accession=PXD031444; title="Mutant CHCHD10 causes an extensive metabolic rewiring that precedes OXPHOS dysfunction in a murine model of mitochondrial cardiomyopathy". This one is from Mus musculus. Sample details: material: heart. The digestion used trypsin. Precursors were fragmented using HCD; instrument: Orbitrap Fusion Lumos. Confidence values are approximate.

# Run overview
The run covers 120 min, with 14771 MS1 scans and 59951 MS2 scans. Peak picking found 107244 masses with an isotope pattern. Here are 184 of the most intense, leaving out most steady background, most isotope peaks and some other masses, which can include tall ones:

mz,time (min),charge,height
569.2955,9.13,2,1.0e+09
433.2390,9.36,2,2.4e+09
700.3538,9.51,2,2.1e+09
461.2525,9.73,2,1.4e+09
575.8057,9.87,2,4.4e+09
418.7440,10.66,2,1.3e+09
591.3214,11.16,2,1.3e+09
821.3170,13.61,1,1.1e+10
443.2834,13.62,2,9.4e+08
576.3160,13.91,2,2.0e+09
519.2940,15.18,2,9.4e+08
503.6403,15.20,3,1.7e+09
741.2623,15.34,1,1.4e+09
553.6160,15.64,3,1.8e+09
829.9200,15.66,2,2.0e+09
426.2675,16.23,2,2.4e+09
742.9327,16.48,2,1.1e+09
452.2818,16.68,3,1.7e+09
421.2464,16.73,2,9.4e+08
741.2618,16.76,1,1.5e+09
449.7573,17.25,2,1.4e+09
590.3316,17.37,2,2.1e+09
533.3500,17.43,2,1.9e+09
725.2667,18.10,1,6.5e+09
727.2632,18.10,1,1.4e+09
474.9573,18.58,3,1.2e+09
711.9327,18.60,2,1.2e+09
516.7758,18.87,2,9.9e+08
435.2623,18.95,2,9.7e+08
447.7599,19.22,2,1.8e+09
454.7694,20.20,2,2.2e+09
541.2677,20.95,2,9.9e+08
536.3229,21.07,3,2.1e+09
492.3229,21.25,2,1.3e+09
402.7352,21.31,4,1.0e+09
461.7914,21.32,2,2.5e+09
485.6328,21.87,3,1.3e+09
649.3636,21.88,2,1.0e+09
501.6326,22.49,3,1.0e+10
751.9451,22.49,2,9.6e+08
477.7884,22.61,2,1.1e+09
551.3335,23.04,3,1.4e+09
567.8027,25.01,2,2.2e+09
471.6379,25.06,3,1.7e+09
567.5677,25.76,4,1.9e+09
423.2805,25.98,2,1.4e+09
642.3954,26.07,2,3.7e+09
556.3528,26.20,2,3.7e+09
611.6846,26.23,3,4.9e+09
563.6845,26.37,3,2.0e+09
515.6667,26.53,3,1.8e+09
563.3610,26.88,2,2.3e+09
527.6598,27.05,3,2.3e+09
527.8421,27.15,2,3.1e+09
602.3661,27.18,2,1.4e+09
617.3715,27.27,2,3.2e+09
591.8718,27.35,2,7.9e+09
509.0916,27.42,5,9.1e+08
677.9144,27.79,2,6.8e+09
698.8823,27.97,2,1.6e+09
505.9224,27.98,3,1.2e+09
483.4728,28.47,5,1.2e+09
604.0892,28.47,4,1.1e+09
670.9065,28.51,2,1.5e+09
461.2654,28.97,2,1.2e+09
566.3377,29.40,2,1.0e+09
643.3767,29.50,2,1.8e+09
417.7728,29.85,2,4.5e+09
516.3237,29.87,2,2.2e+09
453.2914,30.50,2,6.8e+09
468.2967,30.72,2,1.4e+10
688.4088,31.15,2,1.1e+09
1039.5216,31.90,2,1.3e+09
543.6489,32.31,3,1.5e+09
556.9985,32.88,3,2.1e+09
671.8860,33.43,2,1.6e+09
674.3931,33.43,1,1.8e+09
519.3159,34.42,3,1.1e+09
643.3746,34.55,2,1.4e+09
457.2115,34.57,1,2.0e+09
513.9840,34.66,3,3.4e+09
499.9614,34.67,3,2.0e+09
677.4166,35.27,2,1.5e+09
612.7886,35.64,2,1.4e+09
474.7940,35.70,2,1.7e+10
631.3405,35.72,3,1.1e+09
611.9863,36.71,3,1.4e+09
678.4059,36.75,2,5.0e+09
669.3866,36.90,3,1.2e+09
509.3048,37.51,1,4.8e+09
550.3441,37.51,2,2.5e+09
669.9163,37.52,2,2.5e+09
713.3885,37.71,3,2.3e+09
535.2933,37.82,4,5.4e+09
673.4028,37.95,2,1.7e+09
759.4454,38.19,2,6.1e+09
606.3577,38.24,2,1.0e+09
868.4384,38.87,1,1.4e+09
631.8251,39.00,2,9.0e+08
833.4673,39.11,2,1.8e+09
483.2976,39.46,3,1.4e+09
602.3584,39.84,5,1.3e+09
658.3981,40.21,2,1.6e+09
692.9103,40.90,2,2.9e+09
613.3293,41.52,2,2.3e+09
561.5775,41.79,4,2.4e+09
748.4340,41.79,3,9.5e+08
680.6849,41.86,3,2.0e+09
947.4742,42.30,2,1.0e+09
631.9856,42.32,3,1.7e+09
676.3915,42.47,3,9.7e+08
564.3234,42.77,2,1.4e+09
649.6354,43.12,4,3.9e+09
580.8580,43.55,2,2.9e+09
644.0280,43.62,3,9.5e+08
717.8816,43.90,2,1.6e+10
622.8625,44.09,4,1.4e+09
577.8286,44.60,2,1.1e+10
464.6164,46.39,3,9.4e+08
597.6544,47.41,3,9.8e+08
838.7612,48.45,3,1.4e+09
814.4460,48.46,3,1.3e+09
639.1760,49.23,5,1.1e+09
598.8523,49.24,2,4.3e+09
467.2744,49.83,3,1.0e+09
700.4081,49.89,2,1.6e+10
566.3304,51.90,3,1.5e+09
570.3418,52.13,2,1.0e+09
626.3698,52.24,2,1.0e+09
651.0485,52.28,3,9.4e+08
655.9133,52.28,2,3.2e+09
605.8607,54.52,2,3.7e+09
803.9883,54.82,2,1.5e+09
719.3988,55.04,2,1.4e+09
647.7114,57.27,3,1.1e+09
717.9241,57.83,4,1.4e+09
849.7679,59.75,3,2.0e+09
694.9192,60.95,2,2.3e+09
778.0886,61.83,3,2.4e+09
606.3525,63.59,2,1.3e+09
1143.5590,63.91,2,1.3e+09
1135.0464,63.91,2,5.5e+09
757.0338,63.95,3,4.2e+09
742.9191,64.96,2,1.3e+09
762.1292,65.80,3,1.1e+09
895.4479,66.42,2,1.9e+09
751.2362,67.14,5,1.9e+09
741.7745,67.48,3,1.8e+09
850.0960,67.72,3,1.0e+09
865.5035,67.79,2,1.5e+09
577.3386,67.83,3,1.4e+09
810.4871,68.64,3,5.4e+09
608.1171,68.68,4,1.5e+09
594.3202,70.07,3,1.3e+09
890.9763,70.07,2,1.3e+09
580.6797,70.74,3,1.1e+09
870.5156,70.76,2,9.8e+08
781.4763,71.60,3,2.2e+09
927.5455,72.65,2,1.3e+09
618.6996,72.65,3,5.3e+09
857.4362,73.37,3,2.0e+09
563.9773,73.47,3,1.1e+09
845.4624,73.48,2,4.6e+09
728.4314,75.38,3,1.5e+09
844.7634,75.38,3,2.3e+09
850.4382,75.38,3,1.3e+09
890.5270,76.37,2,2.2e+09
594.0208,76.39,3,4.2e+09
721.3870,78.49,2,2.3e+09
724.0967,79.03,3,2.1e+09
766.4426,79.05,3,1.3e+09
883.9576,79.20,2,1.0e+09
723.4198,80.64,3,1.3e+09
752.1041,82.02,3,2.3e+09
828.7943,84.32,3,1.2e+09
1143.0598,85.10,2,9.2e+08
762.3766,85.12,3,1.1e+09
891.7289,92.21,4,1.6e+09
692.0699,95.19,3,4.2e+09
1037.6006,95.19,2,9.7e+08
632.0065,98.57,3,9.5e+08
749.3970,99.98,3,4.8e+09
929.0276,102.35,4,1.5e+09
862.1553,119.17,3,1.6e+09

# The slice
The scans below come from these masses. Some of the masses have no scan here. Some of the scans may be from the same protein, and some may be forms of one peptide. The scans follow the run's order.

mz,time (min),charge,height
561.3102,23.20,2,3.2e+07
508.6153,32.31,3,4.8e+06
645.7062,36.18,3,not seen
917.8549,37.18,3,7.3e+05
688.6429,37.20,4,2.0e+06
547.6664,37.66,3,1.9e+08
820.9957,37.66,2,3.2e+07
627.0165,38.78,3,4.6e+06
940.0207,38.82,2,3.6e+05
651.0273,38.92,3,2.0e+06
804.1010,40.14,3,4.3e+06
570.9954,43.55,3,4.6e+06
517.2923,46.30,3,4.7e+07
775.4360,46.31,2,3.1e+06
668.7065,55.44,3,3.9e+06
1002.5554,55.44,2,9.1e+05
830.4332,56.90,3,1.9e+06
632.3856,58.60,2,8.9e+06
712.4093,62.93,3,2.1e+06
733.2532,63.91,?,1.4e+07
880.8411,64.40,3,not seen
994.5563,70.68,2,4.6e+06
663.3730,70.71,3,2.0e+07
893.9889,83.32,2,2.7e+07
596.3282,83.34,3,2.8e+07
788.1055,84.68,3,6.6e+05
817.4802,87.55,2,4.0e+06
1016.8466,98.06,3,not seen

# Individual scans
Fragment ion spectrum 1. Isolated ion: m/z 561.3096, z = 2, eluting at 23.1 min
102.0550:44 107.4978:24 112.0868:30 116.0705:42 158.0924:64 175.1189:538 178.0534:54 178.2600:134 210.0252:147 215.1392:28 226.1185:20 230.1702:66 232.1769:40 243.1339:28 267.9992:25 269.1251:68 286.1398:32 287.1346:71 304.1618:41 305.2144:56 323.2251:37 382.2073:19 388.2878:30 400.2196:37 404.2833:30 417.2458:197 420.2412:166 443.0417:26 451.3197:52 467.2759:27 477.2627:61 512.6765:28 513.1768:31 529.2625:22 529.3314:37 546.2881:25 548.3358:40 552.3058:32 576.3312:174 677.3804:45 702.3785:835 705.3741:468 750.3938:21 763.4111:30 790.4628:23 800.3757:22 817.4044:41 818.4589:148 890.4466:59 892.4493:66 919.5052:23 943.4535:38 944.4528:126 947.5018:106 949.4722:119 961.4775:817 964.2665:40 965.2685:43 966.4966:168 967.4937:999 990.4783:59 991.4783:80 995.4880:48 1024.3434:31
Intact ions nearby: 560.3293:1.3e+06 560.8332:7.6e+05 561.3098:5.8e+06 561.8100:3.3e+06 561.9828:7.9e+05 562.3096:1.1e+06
Peak identities:
y1: 175.1189
y2: 304.1618
y3: 417.2458
y4: 546.2881
y6: 702.3785
b1: 420.2412
b2: 477.2627
b3: 576.3312
b4: 705.3741
b5: 818.4589
b6: 947.5018
y1-NH3: 158.0924
y2-NH3: 287.1346
y3-NH3: 400.2196
y4-NH3: 529.2625
a3: 548.3358
a4: 677.3804
a5: 790.4628
a6: 919.5052
precursor-H2O++: 552.3058
int. EI-CO: 215.1392
int. EI: 243.1339
int. GVE: 286.1398
imm. E: 102.0550
imm. R-NH3: 112.0868
cleaved tag: 305.2144
Best hit: (+304.21)-DGVEIER, secure
Source protein: Titin (Ttn, A2ASS6)

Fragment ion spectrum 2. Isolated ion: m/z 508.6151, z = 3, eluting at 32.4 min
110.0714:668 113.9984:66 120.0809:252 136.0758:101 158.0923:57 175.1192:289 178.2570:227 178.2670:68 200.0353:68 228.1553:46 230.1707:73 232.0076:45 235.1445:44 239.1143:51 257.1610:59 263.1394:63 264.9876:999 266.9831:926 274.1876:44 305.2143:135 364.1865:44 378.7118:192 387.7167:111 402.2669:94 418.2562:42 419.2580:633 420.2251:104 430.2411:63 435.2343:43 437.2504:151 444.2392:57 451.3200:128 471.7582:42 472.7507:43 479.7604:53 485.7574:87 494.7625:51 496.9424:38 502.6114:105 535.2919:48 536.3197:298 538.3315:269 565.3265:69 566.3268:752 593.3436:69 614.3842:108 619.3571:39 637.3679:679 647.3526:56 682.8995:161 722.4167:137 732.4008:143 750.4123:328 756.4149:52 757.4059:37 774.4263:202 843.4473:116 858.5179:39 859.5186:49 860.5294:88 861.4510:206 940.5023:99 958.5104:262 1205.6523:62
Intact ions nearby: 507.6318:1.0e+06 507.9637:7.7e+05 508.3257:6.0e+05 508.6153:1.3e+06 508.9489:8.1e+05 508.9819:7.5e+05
Peak identities:
y1: 175.1192
y2: 274.1876
y3: 437.2504
y4: 536.3197
y5: 637.3679
y6: 774.4263
y6++: 387.7167
y7: 861.4510
y8: 958.5104
y8++: 479.7604
b1: 419.2580
b2: 566.3268
b4: 750.4123
b5++: 444.2392
b6++: 494.7625
y1-NH3: 158.0923
y2-NH3: 257.1610
y3-NH3: 420.2251
y5-H2O: 619.3571
y6-H2O: 756.4149
y6-NH3: 757.4059
y6-H2O++: 378.7118
y7-H2O: 843.4473
y8-H2O: 940.5023
b4-H2O: 732.4008
b5-H2O++: 435.2343
b6-H2O++: 485.7574
b7-H2O++: 535.2919
a2: 538.3315
a4: 722.4167
precursor-H2O+++: 502.6114
int. VY-CO: 235.1445
int. HT: 239.1143
int. VY: 263.1394
int. TVY: 364.1865
imm. H: 110.0714
imm. F: 120.0809
imm. Y: 136.0758
cleaved tag: 305.2143
Best hit: (+304.21)-NFPSHTVYVR, secure
Source protein: Titin (Ttn, A2ASS6)

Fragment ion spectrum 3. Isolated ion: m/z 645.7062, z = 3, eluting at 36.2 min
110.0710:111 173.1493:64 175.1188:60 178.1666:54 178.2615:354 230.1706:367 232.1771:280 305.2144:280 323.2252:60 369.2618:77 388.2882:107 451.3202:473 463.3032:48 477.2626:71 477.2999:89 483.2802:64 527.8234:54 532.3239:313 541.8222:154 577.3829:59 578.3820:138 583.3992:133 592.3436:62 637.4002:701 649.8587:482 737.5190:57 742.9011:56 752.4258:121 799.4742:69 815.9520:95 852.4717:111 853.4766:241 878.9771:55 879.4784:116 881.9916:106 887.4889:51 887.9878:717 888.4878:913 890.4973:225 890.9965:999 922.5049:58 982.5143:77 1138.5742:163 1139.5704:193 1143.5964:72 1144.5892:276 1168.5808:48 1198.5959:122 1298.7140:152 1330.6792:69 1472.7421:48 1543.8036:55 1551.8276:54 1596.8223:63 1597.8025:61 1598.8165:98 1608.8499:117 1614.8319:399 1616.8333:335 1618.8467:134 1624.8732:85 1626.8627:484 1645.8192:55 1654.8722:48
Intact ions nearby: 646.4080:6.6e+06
Peak identities:
y1: 451.3202
y2: 637.4002
y3: 752.4258
y4: 853.4766
y5: 982.5143
y7: 1198.5959
b1: 737.5190
b1++: 369.2618
b3++: 477.2999
b4++: 541.8222
b5++: 592.3436
b6: 1298.7140
b6++: 649.8587
b7++: 742.9011
cleaved tag: 305.2144
Best hit: (+304.21)-K(+304.21)SEETDWK(+304.21), secure
Source protein: Titin (Ttn, A2ASS6)

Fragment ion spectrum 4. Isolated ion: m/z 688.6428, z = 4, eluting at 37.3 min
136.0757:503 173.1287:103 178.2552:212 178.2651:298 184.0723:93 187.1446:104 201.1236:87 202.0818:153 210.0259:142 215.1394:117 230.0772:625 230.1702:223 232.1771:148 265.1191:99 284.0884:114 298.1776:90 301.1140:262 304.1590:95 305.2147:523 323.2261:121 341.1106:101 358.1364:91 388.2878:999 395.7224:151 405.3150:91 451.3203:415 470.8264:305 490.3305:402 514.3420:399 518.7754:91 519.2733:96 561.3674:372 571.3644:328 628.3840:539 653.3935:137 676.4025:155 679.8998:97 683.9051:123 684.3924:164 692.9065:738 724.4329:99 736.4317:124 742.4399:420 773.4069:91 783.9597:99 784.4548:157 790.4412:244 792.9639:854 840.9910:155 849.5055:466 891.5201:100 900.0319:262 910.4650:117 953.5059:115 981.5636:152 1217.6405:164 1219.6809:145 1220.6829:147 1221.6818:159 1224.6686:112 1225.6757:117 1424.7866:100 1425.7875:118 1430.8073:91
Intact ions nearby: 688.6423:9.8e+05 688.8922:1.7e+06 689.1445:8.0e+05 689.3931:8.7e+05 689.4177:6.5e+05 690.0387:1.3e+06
Peak identities:
y1: 451.3203
y3++: 470.8264
y4++: 514.3420
y5++: 571.3644
y6++: 628.3840
y7++: 692.9065
y8++: 742.4399
y9++: 792.9639
y10++: 849.5055
y11++: 900.0319
y12++: 981.5636
b2: 230.0772
b3: 301.1140
b4: 358.1364
b5: 790.4412
b5++: 395.7224
b6: 953.5059
y7-H2O++: 683.9051
y9-H2O++: 783.9597
y9-NH3++: 784.4548
y10-NH3++: 840.9910
y11-NH3++: 891.5201
b3-NH3: 284.0884
b4-NH3: 341.1106
b5-NH3: 773.4069
b7-H2O++: 518.7754
a2: 202.0818
precursor-NH3++++: 684.3924
int. TV-CO: 173.1287
int. TL-CO: 187.1446
int. TV: 201.1236
int. TL: 215.1394
int. YT: 265.1191
int. GK(+304.21): 490.3305
int. AGK(+304.21): 561.3674
int. GK(+304.21)Y: 653.3935
int. AGK(+304.21)Y: 724.4329
imm. Y: 136.0757
cleaved tag: 305.2147
b7-H2O++ M+1: 519.2733
Best hit: NDAGK(+304.21)YTLTVENNSGK(+304.21)K(+304.21), secure
Source protein: Titin (Ttn, A2ASS6)

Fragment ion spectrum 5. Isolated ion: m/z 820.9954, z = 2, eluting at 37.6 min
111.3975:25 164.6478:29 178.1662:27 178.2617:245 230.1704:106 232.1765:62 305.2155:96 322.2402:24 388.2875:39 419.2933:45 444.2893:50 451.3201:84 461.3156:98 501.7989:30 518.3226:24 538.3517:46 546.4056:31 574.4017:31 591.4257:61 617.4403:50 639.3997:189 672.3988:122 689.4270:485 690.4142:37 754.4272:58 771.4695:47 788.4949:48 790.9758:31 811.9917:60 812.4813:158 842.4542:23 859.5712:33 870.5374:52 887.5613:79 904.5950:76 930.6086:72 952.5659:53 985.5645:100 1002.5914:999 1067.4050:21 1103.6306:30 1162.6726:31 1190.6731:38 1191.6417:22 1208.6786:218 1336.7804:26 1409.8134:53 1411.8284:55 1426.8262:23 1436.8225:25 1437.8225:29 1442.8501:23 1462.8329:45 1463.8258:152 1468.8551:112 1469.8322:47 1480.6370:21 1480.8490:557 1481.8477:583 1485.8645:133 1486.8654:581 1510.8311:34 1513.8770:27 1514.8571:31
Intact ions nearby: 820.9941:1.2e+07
Peak identities:
y1: 451.3201
y2: 538.3517
y3: 639.3997
y4: 754.4272
y6: 952.5659
b1: 461.3156
b2: 574.4017
b3: 689.4270
b4: 788.4949
b5: 887.5613
b5++: 444.2893
b6: 1002.5914
b6++: 501.7989
b7: 1103.6306
b8: 1190.6731
y8-H2O: 1162.6726
b3-NH3: 672.3988
b4-NH3: 771.4695
b5-NH3: 870.5374
b6-NH3: 985.5645
a2: 546.4056
a5: 859.5712
precursor-H2O++: 811.9917
precursor-NH3++: 812.4813
cleaved tag: 305.2155
Best hit: (+304.21)-RLDVVDTSK(+304.21), secure
Source protein: Titin (Ttn, A2ASS6)

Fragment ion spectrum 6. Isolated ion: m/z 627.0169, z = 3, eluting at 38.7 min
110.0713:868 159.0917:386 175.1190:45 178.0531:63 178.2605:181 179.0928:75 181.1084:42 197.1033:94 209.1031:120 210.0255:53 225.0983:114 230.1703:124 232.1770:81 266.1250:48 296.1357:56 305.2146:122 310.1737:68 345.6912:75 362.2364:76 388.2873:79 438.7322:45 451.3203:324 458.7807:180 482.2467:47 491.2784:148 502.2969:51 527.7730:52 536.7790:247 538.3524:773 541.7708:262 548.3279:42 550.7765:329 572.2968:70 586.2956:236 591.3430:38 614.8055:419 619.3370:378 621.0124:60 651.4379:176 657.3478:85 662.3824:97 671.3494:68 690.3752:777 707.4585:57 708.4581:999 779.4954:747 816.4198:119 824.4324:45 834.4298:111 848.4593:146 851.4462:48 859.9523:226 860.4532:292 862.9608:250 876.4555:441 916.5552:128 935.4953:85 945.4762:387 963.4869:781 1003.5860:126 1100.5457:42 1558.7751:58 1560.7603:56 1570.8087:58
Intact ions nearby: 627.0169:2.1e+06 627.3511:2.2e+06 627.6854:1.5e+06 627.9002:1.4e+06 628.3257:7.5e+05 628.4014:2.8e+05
Peak identities:
y1: 451.3203
y2: 538.3524
y3: 651.4379
y4: 708.4581
y5: 779.4954
y6: 916.5552
y6++: 458.7807
y7: 1003.5860
y7++: 502.2969
b1: 362.2364
b2: 491.2784
b3: 619.3370
b4: 690.3752
b5: 876.4555
b6: 963.4869
b7: 1100.5457
b7++: 550.7765
b8++: 586.2956
b9++: 614.8055
b10++: 671.3494
b6-H2O: 945.4762
b7-H2O++: 541.7708
a3: 591.3430
a4: 662.3824
a5: 848.4593
a6: 935.4953
precursor-H2O+++: 621.0124
int. HA-CO: 181.1084
int. SH-CO: 197.1033
int. HA: 209.1031
int. SH: 225.0983
int. HAG: 266.1250
int. SHA: 296.1357
imm. H: 110.0713
imm. W: 159.0917
cleaved tag: 305.2146
Best hit: (+304.21)-GEQAWSHAGISK(+304.21), secure
Source protein: Titin (Ttn, A2ASS6)

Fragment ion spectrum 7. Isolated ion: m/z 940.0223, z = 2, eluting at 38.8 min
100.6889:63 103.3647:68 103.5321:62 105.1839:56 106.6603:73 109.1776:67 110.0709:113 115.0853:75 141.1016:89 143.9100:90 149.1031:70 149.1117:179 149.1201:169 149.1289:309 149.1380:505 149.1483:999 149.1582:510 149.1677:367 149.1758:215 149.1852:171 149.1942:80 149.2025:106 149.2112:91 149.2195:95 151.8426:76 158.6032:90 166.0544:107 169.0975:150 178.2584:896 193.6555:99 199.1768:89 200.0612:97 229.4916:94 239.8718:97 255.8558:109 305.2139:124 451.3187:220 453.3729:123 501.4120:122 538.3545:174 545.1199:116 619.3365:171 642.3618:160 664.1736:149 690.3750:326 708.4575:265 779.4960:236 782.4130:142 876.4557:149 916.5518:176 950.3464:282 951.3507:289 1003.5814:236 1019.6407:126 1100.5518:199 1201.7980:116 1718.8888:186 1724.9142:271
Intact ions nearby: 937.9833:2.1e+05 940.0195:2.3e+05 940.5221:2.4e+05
Same neutral mass as scan 6, in a different charge state and at about the same time. Shared peaks include scan 6's b5, b7, y1, y2, y4, y5, y6 and y7.
Peak identities:
y1: 451.3187
y2: 538.3545
y4: 708.4575
y5: 779.4960
y6: 916.5518
y7: 1003.5814
b3: 619.3365
b4: 690.3750
b5: 876.4557
b7: 1100.5518
imm. H: 110.0709
cleaved tag: 305.2139
Best hit: (+304.21)-GEQAWSHAGISK(+304.21), secure
Source protein: Titin (Ttn, A2ASS6)

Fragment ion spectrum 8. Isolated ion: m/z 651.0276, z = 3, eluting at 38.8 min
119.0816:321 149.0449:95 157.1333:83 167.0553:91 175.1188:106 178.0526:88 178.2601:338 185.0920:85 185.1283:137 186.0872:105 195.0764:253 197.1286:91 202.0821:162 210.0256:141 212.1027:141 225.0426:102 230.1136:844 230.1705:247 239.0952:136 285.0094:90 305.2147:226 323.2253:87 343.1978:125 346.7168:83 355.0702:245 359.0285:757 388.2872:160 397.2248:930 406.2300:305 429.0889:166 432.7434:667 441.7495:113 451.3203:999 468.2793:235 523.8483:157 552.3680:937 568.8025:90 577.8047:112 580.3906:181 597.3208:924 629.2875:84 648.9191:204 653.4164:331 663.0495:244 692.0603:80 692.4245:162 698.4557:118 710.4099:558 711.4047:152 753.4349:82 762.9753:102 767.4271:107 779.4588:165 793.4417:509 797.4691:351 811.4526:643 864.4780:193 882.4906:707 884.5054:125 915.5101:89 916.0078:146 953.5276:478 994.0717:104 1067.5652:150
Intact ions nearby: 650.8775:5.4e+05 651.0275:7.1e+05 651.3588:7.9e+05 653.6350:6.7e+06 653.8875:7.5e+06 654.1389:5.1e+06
Peak identities:
y1: 451.3203
y2: 552.3680
y3: 653.4164
y5: 797.4691
y6: 884.5054
b1: 468.2793
b2: 597.3208
b3: 710.4099
b4: 811.4526
b5: 882.4906
b6: 953.5276
b7: 1067.5652
y4-H2O: 692.4245
y4-H2O++: 346.7168
y5-H2O: 779.4588
b4-H2O: 793.4417
b5-H2O: 864.4780
int. AN: 186.0872
int. NS: 202.0821
cleaved tag: 305.2147
Best hit: (+304.21)-YEITAANSSGTTK(+304.21), secure
Source protein: Titin (Ttn, A2ASS6)

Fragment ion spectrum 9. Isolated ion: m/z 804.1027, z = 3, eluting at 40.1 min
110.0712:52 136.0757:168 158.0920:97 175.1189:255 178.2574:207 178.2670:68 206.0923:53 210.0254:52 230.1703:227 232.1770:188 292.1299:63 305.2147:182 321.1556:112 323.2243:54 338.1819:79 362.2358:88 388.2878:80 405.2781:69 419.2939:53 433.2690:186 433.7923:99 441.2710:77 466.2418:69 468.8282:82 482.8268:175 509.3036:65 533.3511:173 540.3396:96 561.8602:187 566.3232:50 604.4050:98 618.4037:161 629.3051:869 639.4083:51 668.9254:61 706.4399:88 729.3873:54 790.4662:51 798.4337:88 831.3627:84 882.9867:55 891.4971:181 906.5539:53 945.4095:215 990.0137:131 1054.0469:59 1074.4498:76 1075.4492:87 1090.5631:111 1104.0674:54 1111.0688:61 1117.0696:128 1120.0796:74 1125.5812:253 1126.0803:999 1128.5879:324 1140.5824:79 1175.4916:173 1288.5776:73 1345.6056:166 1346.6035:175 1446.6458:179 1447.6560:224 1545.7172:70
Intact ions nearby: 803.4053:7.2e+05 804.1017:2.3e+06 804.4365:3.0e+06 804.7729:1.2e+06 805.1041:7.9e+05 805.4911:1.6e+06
Peak identities:
y1: 175.1189
y2: 338.1819
y3: 466.2418
y4: 629.3051
y6: 831.3627
y7: 945.4095
y8: 1074.4498
y9: 1175.4916
y10: 1288.5776
y11: 1345.6056
y12: 1446.6458
y13: 1545.7172
b1: 433.2690
b3++: 482.8268
b4++: 533.3511
b5++: 561.8602
b6++: 618.4037
b7++: 668.9254
b9++: 790.4662
b11++: 891.4971
y1-NH3: 158.0920
y2-NH3: 321.1556
b11-NH3++: 882.9867
a1: 405.2781
precursor-NH3+++: 798.4337
int. YQ: 292.1299
imm. Y: 136.0757
cleaved tag: 305.2147
y8 M+1: 1075.4492
y11 M+1: 1346.6035
y12 M+1: 1447.6560
Best hit: (+304.21)-QK(+304.21)VTGLTENSDYQYR, secure
Source protein: Titin (Ttn, A2ASS6)

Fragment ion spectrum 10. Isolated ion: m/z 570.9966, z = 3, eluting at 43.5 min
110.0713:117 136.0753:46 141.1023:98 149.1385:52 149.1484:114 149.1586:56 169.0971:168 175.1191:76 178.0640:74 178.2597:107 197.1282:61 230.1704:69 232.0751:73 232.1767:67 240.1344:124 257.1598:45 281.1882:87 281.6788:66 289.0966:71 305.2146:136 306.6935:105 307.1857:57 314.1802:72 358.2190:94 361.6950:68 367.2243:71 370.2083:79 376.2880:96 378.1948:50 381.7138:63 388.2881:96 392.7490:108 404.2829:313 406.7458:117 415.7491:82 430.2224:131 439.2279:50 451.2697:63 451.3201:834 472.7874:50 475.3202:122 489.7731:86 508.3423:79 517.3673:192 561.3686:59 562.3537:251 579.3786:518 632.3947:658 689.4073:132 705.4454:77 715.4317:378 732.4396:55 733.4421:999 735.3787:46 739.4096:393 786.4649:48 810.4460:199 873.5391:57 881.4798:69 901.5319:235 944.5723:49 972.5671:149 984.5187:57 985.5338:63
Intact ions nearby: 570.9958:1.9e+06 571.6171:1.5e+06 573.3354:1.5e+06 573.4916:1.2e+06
Peak identities:
y1: 451.3201
y2: 579.3786
y3: 739.4096
y3++: 370.2083
y4: 810.4460
y5: 881.4798
y6++: 489.7731
b1: 404.2829
b2: 517.3673
b3: 632.3947
b4: 733.4421
b6: 901.5319
b7: 972.5671
y2-H2O: 561.3686
y2-NH3: 562.3537
y2-NH3++: 281.6788
y3-NH3++: 361.6950
b4-H2O: 715.4317
a1: 376.2880
a4: 705.4454
a6: 873.5391
a7: 944.5723
int. PA-CO: 141.1023
int. PA: 169.0971
int. AC(+57.02): 232.0751
int. PAA: 240.1344
int. C(+57.02)Q: 289.0966
cleaved tag: 305.2146
Best hit: (+304.21)-VLDTPAAC(+57.02)QK(+304.21), secure
Source protein: Titin (Ttn, A2ASS6)

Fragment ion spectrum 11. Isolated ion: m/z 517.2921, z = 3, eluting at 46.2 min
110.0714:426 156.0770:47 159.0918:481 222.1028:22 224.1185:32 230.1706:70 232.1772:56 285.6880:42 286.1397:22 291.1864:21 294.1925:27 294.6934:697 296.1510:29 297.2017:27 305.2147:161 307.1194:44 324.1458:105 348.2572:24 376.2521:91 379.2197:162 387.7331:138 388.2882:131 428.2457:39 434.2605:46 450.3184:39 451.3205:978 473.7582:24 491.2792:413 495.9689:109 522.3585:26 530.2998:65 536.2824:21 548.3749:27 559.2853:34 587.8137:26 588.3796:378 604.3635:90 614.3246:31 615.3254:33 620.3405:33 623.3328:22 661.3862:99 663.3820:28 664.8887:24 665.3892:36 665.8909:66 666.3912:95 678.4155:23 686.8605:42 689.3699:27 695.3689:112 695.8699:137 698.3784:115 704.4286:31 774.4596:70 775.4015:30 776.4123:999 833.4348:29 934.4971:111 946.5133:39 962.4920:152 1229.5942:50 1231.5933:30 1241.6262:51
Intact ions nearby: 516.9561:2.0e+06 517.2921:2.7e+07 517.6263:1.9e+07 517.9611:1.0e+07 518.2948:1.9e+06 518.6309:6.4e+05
Peak identities:
y1: 451.3205
y2: 588.3796
y2++: 294.6934
y3: 774.4596
y3++: 387.7331
y5: 946.5133
y5++: 473.7582
y6++: 530.2998
y7++: 587.8137
b1: 376.2521
b2: 491.2792
b3: 604.3635
b4: 661.3862
b5: 776.4123
b6: 962.4920
y3-NH3++: 379.2197
a1: 348.2572
a6: 934.4971
int. DLG: 286.1397
int. WH-CO: 296.1510
int. WH: 324.1458
imm. H: 110.0714
imm. W: 159.0918
cleaved tag: 305.2147
Best hit: (+304.21)-ADLGDWHK(+304.21), secure
Source protein: Titin (Ttn, A2ASS6)

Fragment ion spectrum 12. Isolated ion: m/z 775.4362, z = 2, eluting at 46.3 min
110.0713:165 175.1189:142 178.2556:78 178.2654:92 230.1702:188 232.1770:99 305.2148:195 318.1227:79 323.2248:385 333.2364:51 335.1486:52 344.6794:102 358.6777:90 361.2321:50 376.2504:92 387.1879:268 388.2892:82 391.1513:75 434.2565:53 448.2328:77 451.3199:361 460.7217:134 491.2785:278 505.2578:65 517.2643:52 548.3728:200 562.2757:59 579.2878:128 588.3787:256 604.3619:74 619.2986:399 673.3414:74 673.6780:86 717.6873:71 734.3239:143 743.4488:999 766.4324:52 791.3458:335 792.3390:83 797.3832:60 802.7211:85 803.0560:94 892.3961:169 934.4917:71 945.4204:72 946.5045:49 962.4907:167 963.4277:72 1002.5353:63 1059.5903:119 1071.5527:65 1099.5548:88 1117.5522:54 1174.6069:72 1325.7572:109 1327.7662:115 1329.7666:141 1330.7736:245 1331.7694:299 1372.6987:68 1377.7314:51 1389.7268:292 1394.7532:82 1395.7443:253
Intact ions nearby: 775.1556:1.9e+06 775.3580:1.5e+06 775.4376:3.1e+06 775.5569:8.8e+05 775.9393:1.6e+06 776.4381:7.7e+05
The same neutral mass as scan 11, at another charge and at about the same time. Shared peaks include scan 11's b1, b2, b3, b6, y1, y2 and y5.
Peak identities:
y1: 451.3199
y2: 588.3787
y5: 946.5045
y6: 1059.5903
y7: 1174.6069
b1: 376.2504
b2: 491.2785
b3: 604.3619
b6: 962.4907
b7: 1099.5548
a6: 934.4917
a7: 1071.5527
precursor-H2O++: 766.4324
imm. H: 110.0713
cleaved tag: 305.2148
Best hit: (+304.21)-ADLGDWHK(+304.21), secure
Source protein: Titin (Ttn, A2ASS6)

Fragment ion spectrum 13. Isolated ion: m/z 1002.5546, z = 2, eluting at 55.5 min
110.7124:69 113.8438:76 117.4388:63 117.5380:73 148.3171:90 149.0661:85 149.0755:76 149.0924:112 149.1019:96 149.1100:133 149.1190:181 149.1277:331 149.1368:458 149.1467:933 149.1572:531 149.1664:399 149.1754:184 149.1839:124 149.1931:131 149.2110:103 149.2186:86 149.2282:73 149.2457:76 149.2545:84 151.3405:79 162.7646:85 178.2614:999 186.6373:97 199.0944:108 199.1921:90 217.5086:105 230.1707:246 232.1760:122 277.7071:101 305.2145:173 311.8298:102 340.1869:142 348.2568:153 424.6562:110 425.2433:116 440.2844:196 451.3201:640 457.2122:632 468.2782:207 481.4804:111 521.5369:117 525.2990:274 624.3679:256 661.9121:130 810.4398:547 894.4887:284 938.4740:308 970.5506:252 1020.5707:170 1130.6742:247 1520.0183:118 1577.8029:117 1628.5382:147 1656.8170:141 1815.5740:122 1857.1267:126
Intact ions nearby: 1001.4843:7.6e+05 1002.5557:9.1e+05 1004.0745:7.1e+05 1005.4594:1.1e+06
Peak identities:
y1: 451.3201
b1: 468.2782
b2: 525.2990
b3: 624.3679
b5: 810.4398
b7: 1020.5707
y8-CH4SO: 1130.6742
a1: 440.2844
precursor-CH4SO++: 970.5506
cleaved tag: 305.2145
Best hit: (+304.21)-YGVGEPLESM(+15.99)AVK(+304.21), secure
Source protein: Titin (Ttn, A2ASS6)

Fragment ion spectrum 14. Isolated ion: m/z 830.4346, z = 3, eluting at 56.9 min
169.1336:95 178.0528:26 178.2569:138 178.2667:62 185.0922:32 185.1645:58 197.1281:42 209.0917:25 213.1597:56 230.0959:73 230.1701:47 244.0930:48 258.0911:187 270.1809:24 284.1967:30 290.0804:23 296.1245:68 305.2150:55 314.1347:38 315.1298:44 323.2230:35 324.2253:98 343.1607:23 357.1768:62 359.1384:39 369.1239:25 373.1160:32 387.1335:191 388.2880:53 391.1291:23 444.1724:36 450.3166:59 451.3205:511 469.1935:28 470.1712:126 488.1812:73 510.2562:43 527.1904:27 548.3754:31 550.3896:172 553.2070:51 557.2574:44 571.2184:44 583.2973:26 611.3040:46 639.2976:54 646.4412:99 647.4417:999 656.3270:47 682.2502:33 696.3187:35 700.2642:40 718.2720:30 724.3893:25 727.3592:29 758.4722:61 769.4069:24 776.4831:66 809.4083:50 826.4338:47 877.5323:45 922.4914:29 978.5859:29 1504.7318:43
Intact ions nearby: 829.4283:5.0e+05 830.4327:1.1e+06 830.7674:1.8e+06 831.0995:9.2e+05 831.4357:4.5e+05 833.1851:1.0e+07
Peak identities:
y1: 451.3205
y2: 550.3896
y3: 647.4417
y3++: 324.2253
y4: 776.4831
y5: 877.5323
y6: 978.5859
b2: 213.1597
b3: 284.1967
b6: 656.3270
b7: 769.4069
b8: 826.4338
y4-H2O: 758.4722
b5-NH3: 510.2562
b6-NH3: 639.2976
b8-NH3: 809.4083
b9-NH3: 922.4914
a2: 185.1645
int. PV-CO: 169.1336
int. PV: 197.1281
int. PC(+57.02)-CO: 230.0959
int. EN: 244.0930
int. PC(+57.02): 258.0911
int. C(+57.02)E: 290.0804
int. AEN: 315.1298
int. NEI: 357.1768
int. EPC(+57.02)-H2O: 369.1239
int. C(+57.02)ET-H2O: 373.1160
int. EPC(+57.02): 387.1335
int. C(+57.02)ET: 391.1291
int. AENE: 444.1724
int. PC(+57.02)ET: 488.1812
int. PC(+57.02)ETTE: 718.2720
cleaved tag: 305.2150
Best hit: VLAENEIGIGEPC(+57.02)ETTEPVK(+304.21), secure
Source protein: Titin (Ttn, A2ASS6)

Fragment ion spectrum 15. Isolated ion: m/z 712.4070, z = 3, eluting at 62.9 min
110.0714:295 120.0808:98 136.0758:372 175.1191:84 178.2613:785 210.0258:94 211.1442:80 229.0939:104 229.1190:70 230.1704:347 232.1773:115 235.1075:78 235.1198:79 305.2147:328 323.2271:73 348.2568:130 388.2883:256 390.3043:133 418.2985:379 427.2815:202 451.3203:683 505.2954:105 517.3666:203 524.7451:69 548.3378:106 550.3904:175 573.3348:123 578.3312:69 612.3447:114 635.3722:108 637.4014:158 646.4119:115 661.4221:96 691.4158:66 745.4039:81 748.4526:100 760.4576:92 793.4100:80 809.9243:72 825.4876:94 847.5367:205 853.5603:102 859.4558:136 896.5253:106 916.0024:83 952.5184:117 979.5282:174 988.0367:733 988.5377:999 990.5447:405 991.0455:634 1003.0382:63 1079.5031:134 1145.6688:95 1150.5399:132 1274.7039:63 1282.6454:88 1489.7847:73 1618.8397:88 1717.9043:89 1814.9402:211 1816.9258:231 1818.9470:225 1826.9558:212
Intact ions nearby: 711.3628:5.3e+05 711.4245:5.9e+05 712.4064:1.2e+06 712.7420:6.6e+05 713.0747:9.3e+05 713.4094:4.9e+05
Peak identities:
y1: 451.3203
y2: 550.3904
y4: 853.5603
y4++: 427.2815
y6: 1145.6688
y6++: 573.3348
y7: 1274.7039
y9: 1489.7847
y9++: 745.4039
y10: 1618.8397
y10++: 809.9243
y11: 1717.9043
y11++: 859.4558
b1: 418.2985
b2: 517.3666
b3: 646.4119
b4: 760.4576
b6: 990.5447
b8: 1282.6454
b10++: 793.4100
a1: 390.3043
imm. F: 120.0808
imm. Y: 136.0758
cleaved tag: 305.2147
Best hit: (+304.21)-LVENTEYEFRVK(+304.21), secure
Source protein: Titin (Ttn, A2ASS6)

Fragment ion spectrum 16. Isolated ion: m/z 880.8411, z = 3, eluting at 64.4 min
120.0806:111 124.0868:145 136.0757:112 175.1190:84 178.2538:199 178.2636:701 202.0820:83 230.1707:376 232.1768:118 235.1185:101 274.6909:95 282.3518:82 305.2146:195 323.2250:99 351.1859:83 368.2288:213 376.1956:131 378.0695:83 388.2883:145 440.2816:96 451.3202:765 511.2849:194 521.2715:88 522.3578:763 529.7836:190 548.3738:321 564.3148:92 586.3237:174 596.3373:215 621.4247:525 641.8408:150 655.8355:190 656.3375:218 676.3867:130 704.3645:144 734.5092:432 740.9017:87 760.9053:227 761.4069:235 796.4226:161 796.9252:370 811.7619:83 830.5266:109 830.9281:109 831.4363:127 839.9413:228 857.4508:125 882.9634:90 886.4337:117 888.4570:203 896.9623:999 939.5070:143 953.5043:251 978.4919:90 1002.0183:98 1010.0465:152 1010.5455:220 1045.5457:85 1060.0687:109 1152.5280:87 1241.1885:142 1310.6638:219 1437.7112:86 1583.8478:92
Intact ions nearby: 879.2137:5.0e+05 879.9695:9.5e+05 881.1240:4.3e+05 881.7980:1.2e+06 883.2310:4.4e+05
Peak identities:
y1: 451.3202
y2: 522.3578
y3: 621.4247
y4: 734.5092
b9: 1310.6638
b9++: 655.8355
b10++: 704.3645
b11++: 760.9053
b12++: 796.4226
b13++: 839.9413
b14++: 896.9623
b15++: 953.5043
b16++: 1010.0465
b6-NH3: 978.4919
b13-H2O++: 830.9281
int. SN: 202.0820
int. PLASNI: 596.3373
imm. Y: 136.0757
cleaved tag: 305.2146
b9++ M+1: 656.3375
b11++ M+1: 761.4069
b12++ M+1: 796.9252
b13-H2O++ M+1: 831.4363
b16++ M+1: 1010.5455
Best hit: (+304.21)-AENRYGVSEPLASNIIVAK(+304.21) via the M+1 peak, secure
Source protein: Titin (Ttn, A2ASS6)

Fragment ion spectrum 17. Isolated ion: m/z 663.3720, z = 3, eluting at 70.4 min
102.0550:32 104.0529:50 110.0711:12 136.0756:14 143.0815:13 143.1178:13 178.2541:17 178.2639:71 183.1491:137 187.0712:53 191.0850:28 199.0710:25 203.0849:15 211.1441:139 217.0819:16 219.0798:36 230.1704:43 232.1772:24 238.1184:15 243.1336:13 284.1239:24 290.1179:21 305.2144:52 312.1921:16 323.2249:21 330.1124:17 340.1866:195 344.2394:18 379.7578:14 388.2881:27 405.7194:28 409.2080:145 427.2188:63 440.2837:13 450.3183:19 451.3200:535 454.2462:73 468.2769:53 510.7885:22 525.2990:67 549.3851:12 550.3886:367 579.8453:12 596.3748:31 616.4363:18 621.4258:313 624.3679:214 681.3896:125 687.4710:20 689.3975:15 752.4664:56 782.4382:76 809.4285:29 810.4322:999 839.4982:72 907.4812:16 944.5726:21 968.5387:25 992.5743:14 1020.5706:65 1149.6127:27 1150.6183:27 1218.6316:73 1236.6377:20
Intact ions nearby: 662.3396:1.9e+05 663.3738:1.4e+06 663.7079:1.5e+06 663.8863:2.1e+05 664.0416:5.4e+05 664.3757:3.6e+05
Relative to scan 13, the neutral mass is about 16.00 Da lighter. The peaks in common include that scan's b1, b2, b3, b5, b7 and y1.
Peak identities:
y1: 451.3200
y2: 550.3886
y3: 621.4258
y4: 752.4664
y5: 839.4982
y6: 968.5387
b1: 468.2769
b2: 525.2990
b3: 624.3679
b4: 681.3896
b5: 810.4322
b6: 907.4812
b7: 1020.5706
b8: 1149.6127
b9: 1236.6377
b9-H2O: 1218.6316
a1: 440.2837
a3: 596.3748
a5: 782.4382
a7: 992.5743
int. PL-CO: 183.1491
int. GE: 187.0712
int. SM-CO: 191.0850
int. ES-H2O: 199.0710
int. MA: 203.0849
int. PL: 211.1441
int. ES: 217.0819
int. SM: 219.0798
int. LE: 243.1336
int. GEP: 284.1239
int. SMA: 290.1179
int. EPL: 340.1866
int. PLES: 427.2188
imm. E: 102.0550
imm. M: 104.0529
imm. Y: 136.0756
cleaved tag: 305.2144
b8 M+1: 1150.6183
Best hit: (+304.21)-YGVGEPLESMAVK(+304.21), secure
Source protein: Titin (Ttn, A2ASS6)

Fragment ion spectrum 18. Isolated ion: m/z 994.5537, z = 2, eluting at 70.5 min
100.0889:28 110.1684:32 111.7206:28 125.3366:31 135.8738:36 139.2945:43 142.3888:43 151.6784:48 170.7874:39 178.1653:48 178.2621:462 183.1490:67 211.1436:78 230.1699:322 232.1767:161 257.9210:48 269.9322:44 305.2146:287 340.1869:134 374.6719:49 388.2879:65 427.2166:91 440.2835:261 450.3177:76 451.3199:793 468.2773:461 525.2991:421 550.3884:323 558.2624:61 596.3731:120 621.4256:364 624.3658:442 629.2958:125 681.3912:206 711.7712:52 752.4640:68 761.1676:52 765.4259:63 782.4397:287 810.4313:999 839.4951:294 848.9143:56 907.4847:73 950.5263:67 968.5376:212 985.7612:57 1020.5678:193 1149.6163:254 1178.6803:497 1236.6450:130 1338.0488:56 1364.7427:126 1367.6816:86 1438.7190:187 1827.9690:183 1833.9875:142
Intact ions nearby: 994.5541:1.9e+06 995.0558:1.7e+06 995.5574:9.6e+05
Same neutral mass as scan 17, at another charge and at about the same time. Recurring here: scan 17's b8, b9, y1, y2, y3, y4, y5 and y6.
Peak identities:
y1: 451.3199
y2: 550.3884
y3: 621.4256
y4: 752.4640
y5: 839.4951
y6: 968.5376
y8: 1178.6803
y10: 1364.7427
b1: 468.2773
b2: 525.2991
b3: 624.3658
b4: 681.3912
b5: 810.4313
b6: 907.4847
b7: 1020.5678
b8: 1149.6163
b9: 1236.6450
b10: 1367.6816
b11: 1438.7190
y6-H2O: 950.5263
a1: 440.2835
a3: 596.3731
a5: 782.4397
int. PL-CO: 183.1490
int. PL: 211.1436
int. EPL: 340.1869
int. PLES: 427.2166
int. PLESM: 558.2624
int. PLESMA: 629.2958
cleaved tag: 305.2146
Best hit: (+304.21)-YGVGEPLESMAVK(+304.21), secure
Source protein: Titin (Ttn, A2ASS6)

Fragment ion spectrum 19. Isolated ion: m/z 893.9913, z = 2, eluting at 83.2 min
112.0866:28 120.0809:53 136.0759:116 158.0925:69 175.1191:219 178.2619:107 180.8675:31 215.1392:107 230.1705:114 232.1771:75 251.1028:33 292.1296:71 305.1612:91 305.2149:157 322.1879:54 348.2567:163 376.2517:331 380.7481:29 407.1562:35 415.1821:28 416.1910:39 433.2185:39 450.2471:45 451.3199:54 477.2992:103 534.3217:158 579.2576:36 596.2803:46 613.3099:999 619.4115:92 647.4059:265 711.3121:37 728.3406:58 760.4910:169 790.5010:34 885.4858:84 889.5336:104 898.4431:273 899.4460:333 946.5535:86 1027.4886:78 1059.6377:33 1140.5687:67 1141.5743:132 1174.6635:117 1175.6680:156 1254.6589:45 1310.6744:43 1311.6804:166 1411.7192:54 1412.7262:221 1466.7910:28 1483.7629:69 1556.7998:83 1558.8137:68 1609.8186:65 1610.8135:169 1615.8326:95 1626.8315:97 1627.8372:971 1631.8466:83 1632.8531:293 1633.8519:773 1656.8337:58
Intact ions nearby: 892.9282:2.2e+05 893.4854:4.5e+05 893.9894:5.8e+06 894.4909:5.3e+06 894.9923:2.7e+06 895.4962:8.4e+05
Peak identities:
y1: 175.1191
y2: 322.1879
y3: 450.2471
y4: 613.3099
y5: 728.3406
y7: 898.4431
y8: 1027.4886
y9: 1140.5687
y11: 1310.6744
y12: 1411.7192
b1: 376.2517
b2: 477.2992
b3: 534.3217
b4: 647.4059
b5: 760.4910
b6: 889.5336
b7: 946.5535
b8: 1059.6377
b9: 1174.6635
y1-NH3: 158.0925
y2-NH3: 305.1612
y3-NH3: 433.2185
y4-NH3: 596.2803
y5-NH3: 711.3121
a1: 348.2567
a4: 619.4115
int. YQ: 292.1296
int. DYQ: 407.1562
int. EGLD: 415.1821
imm. R-NH3: 112.0866
imm. F: 120.0809
imm. Y: 136.0759
cleaved tag: 305.2149
b9 M+1: 1175.6680
Best hit: (+304.21)-ATGLIEGLDYQFR, secure
Source protein: Titin (Ttn, A2ASS6)

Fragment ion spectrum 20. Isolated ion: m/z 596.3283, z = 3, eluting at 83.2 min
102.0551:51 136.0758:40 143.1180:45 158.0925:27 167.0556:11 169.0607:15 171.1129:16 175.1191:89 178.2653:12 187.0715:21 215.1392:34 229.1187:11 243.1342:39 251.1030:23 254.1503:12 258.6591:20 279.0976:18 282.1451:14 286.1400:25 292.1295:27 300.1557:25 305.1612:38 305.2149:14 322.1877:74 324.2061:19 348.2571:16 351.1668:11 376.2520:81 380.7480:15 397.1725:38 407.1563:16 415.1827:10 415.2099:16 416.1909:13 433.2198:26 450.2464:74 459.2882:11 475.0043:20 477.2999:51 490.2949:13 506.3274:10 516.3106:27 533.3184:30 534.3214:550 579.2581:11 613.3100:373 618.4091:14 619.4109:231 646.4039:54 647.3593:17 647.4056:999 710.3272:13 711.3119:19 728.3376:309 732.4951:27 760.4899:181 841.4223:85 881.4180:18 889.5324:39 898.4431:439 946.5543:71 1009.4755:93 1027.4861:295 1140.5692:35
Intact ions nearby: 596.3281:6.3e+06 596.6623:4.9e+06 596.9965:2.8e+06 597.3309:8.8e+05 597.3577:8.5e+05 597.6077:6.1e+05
Same neutral mass as scan 19, at another charge and at about the same time. The peaks in common include that scan's y1, y2, y3, y4, y5, y7, y8 and y9.
Peak identities:
y1: 175.1191
y2: 322.1877
y3: 450.2464
y4: 613.3100
y5: 728.3376
y6: 841.4223
y7: 898.4431
y8: 1027.4861
y9: 1140.5692
b1: 376.2520
b2: 477.2999
b3: 534.3214
b4: 647.4056
b5: 760.4899
b6: 889.5324
b7: 946.5543
y1-NH3: 158.0925
y2-NH3: 305.1612
y3-NH3: 433.2198
y5-H2O: 710.3272
y5-NH3: 711.3119
y7-NH3: 881.4180
y8-H2O: 1009.4755
b2-H2O: 459.2882
b3-H2O: 516.3106
a1: 348.2571
a3: 506.3274
a4: 619.4109
a5: 732.4951
int. GL-CO: 143.1180
int. EG-H2O: 169.0607
int. GL: 171.1129
int. EG: 187.0715
int. IE-CO: 215.1392
int. LD: 229.1187
int. IE: 243.1342
int. DY-CO: 251.1030
int. DY: 279.0976
int. IEG-H2O: 282.1451
int. GLD: 286.1400
int. YQ: 292.1295
int. IEG: 300.1557
int. DYQ: 407.1563
int. EGLD: 415.1827
imm. E: 102.0551
imm. Y: 136.0758
cleaved tag: 305.2149
Best hit: (+304.21)-ATGLIEGLDYQFR, secure
Source protein: Titin (Ttn, A2ASS6)

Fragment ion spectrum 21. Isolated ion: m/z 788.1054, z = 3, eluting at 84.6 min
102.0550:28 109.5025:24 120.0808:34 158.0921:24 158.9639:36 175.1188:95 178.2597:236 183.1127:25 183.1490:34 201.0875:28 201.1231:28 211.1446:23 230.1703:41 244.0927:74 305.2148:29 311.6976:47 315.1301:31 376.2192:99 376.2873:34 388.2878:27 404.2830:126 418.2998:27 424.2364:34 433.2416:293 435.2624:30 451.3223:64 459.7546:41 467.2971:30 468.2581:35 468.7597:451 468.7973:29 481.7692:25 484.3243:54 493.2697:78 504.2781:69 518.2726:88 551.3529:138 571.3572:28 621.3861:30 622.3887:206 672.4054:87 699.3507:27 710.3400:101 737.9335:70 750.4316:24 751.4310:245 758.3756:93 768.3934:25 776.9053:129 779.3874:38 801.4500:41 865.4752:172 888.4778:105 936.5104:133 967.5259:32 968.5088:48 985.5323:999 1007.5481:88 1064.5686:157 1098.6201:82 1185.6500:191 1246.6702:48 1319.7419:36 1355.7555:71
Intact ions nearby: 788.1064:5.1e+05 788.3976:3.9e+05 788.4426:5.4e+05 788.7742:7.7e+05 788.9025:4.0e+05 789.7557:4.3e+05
Peak identities:
y1: 175.1188
y4: 484.3243
y5: 571.3572
y6: 672.4054
y7: 801.4500
y8: 888.4778
y9: 985.5323
y9++: 493.2697
y10: 1098.6201
y11: 1185.6500
y13: 1355.7555
b1: 404.2830
b2: 551.3529
b3: 622.3887
b4: 751.4310
b5: 865.4752
b6: 936.5104
b7: 1007.5481
b8: 1064.5686
y1-NH3: 158.0921
y4-NH3: 467.2971
y9-H2O: 967.5259
y9-NH3: 968.5088
b10-H2O: 1246.6702
a1: 376.2873
int. LS-H2O: 183.1127
int. LP-CO: 183.1490
int. AE: 201.0875
int. LS: 201.1231
int. LP: 211.1446
int. EN: 244.0927
int. AEN: 315.1301
imm. E: 102.0550
imm. F: 120.0808
cleaved tag: 305.2148
Best hit: (+304.21)-VFAENAAGLSLPSETSPLVR, secure
Source protein: Titin (Ttn, A2ASS6)

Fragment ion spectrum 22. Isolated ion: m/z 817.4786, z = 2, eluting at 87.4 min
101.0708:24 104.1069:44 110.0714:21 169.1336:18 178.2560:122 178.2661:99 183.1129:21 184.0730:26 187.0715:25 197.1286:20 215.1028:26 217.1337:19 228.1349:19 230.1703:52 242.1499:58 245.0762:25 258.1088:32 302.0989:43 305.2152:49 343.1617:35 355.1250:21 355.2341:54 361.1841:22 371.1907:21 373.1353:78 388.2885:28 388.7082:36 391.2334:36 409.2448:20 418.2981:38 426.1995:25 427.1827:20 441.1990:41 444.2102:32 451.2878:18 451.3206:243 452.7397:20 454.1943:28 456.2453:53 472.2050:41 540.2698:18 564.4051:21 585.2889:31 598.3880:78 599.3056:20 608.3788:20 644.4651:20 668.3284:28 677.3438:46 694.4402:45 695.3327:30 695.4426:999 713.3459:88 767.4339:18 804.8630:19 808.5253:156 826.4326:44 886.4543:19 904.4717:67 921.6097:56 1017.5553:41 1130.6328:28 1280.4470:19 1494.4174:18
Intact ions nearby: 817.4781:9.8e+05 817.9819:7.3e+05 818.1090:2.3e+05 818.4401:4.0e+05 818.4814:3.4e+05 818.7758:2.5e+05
Peak identities:
y1: 451.3206
y2: 598.3880
y3: 695.4426
y4: 808.5253
y5: 921.6097
b3: 258.1088
b4: 373.1353
b5: 472.2050
b7: 713.3459
b8: 826.4326
b4-H2O: 355.1250
b5-H2O: 454.1943
b7-H2O: 695.3327
a2: 101.0708
a5: 444.2102
int. GE: 187.0715
int. DV: 215.1028
int. VQ: 228.1349
int. QL: 242.1499
int. ED: 245.0762
int. GED: 302.0989
int. DVQ: 343.1617
int. QLL: 355.2341
int. DVQL: 456.2453
cleaved tag: 305.2152
Best hit: AGEDVQLLIPFK(+304.21), secure
Source protein: Titin (Ttn, A2ASS6)

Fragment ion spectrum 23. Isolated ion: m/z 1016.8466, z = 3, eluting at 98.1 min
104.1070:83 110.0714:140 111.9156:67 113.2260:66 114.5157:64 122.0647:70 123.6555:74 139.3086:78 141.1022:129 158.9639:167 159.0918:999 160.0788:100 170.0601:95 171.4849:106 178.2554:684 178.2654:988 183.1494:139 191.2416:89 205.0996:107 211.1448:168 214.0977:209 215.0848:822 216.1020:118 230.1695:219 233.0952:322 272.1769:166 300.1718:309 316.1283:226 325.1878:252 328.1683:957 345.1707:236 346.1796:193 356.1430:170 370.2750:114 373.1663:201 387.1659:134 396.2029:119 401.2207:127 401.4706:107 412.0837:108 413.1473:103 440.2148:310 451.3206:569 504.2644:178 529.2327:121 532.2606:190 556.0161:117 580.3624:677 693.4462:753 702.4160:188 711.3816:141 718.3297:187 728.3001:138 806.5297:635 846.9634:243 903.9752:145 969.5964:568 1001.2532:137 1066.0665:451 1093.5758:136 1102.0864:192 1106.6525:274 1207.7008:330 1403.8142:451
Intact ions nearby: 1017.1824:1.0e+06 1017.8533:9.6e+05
Peak identities:
y1: 451.3206
y2: 580.3624
y3: 693.4462
y4: 806.5297
y5: 969.5964
y6: 1106.6525
y7: 1207.7008
y9: 1403.8142
y9++: 702.4160
y13++: 903.9752
y16++: 1066.0665
b2: 233.0952
b3: 346.1796
b4: 532.2606
b2-H2O: 215.0848
b3-H2O: 328.1683
a2: 205.0996
a4: 504.2644
int. PL-CO: 183.1494
int. PL: 211.1448
int. LW-CO: 272.1769
int. LW: 300.1718
int. WE: 316.1283
int. PLN: 325.1878
int. WW-CO: 345.1707
int. WW: 373.1663
int. WEA: 387.1659
int. TLW: 401.2207
int. PLND: 440.2148
int. PVTHYI: 711.3816
imm. H: 110.0714
imm. W: 159.0918
Best hit: MTLWWEAPLNDGC(+57.02)APVTHYIIEK(+304.21), secure
Source protein: Titin (Ttn, A2ASS6)

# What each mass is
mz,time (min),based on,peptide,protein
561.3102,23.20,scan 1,(+304.21)-DGVEIER,Ttn
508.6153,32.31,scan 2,(+304.21)-NFPSHTVYVR,Ttn
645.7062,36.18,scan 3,(+304.21)-K(+304.21)SEETDWK(+304.21),Ttn
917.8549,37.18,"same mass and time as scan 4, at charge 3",NDAGK(+304.21)YTLTVENNSGK(+304.21)K(+304.21),Ttn
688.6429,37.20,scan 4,NDAGK(+304.21)YTLTVENNSGK(+304.21)K(+304.21),Ttn
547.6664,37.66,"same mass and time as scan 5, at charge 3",(+304.21)-RLDVVDTSK(+304.21),Ttn
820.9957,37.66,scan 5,(+304.21)-RLDVVDTSK(+304.21),Ttn
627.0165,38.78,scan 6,(+304.21)-GEQAWSHAGISK(+304.21),Ttn
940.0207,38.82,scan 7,(+304.21)-GEQAWSHAGISK(+304.21),Ttn
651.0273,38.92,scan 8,(+304.21)-YEITAANSSGTTK(+304.21),Ttn
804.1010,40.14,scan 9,(+304.21)-QK(+304.21)VTGLTENSDYQYR,Ttn
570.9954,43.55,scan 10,(+304.21)-VLDTPAAC(+57.02)QK(+304.21),Ttn
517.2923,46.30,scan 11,(+304.21)-ADLGDWHK(+304.21),Ttn
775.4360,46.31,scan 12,(+304.21)-ADLGDWHK(+304.21),Ttn
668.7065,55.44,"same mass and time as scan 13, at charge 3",(+304.21)-YGVGEPLESM(+15.99)AVK(+304.21),Ttn
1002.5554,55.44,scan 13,(+304.21)-YGVGEPLESM(+15.99)AVK(+304.21),Ttn
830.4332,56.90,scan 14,VLAENEIGIGEPC(+57.02)ETTEPVK(+304.21),Ttn
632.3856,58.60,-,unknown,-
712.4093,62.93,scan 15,(+304.21)-LVENTEYEFRVK(+304.21),Ttn
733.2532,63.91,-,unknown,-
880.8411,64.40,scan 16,(+304.21)-AENRYGVSEPLASNIIVAK(+304.21) via the M+1 peak,Ttn
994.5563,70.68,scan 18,(+304.21)-YGVGEPLESMAVK(+304.21),Ttn
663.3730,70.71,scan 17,(+304.21)-YGVGEPLESMAVK(+304.21),Ttn
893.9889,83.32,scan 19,(+304.21)-ATGLIEGLDYQFR,Ttn
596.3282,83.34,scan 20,(+304.21)-ATGLIEGLDYQFR,Ttn
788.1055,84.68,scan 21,(+304.21)-VFAENAAGLSLPSETSPLVR,Ttn
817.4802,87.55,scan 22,AGEDVQLLIPFK(+304.21),Ttn
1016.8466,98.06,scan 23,MTLWWEAPLNDGC(+57.02)APVTHYIIEK(+304.21),Ttn

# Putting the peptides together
- Scans 1, 2, 3, 4, 5, 6, 7, 8, 9, 10, 11, 12, 13, 14, 15, 16, 17, 18, 19, 20, 21, 22 and 23: 18 peptides of Titin (Ttn, A2ASS6). These scans cover residues 27752-27764, 27846-27865, 27913-27920, 28269-28278, 28336-28348, 28914-28928, 29074-29085, 29151-29160, 29228-29247, 29294-29305, 29522-29540, 29607-29619, 29784-29790, 29858-29880, 30084-30091, 30210-30226, 30340-30348 and 30397-30408 of its 35213 residues.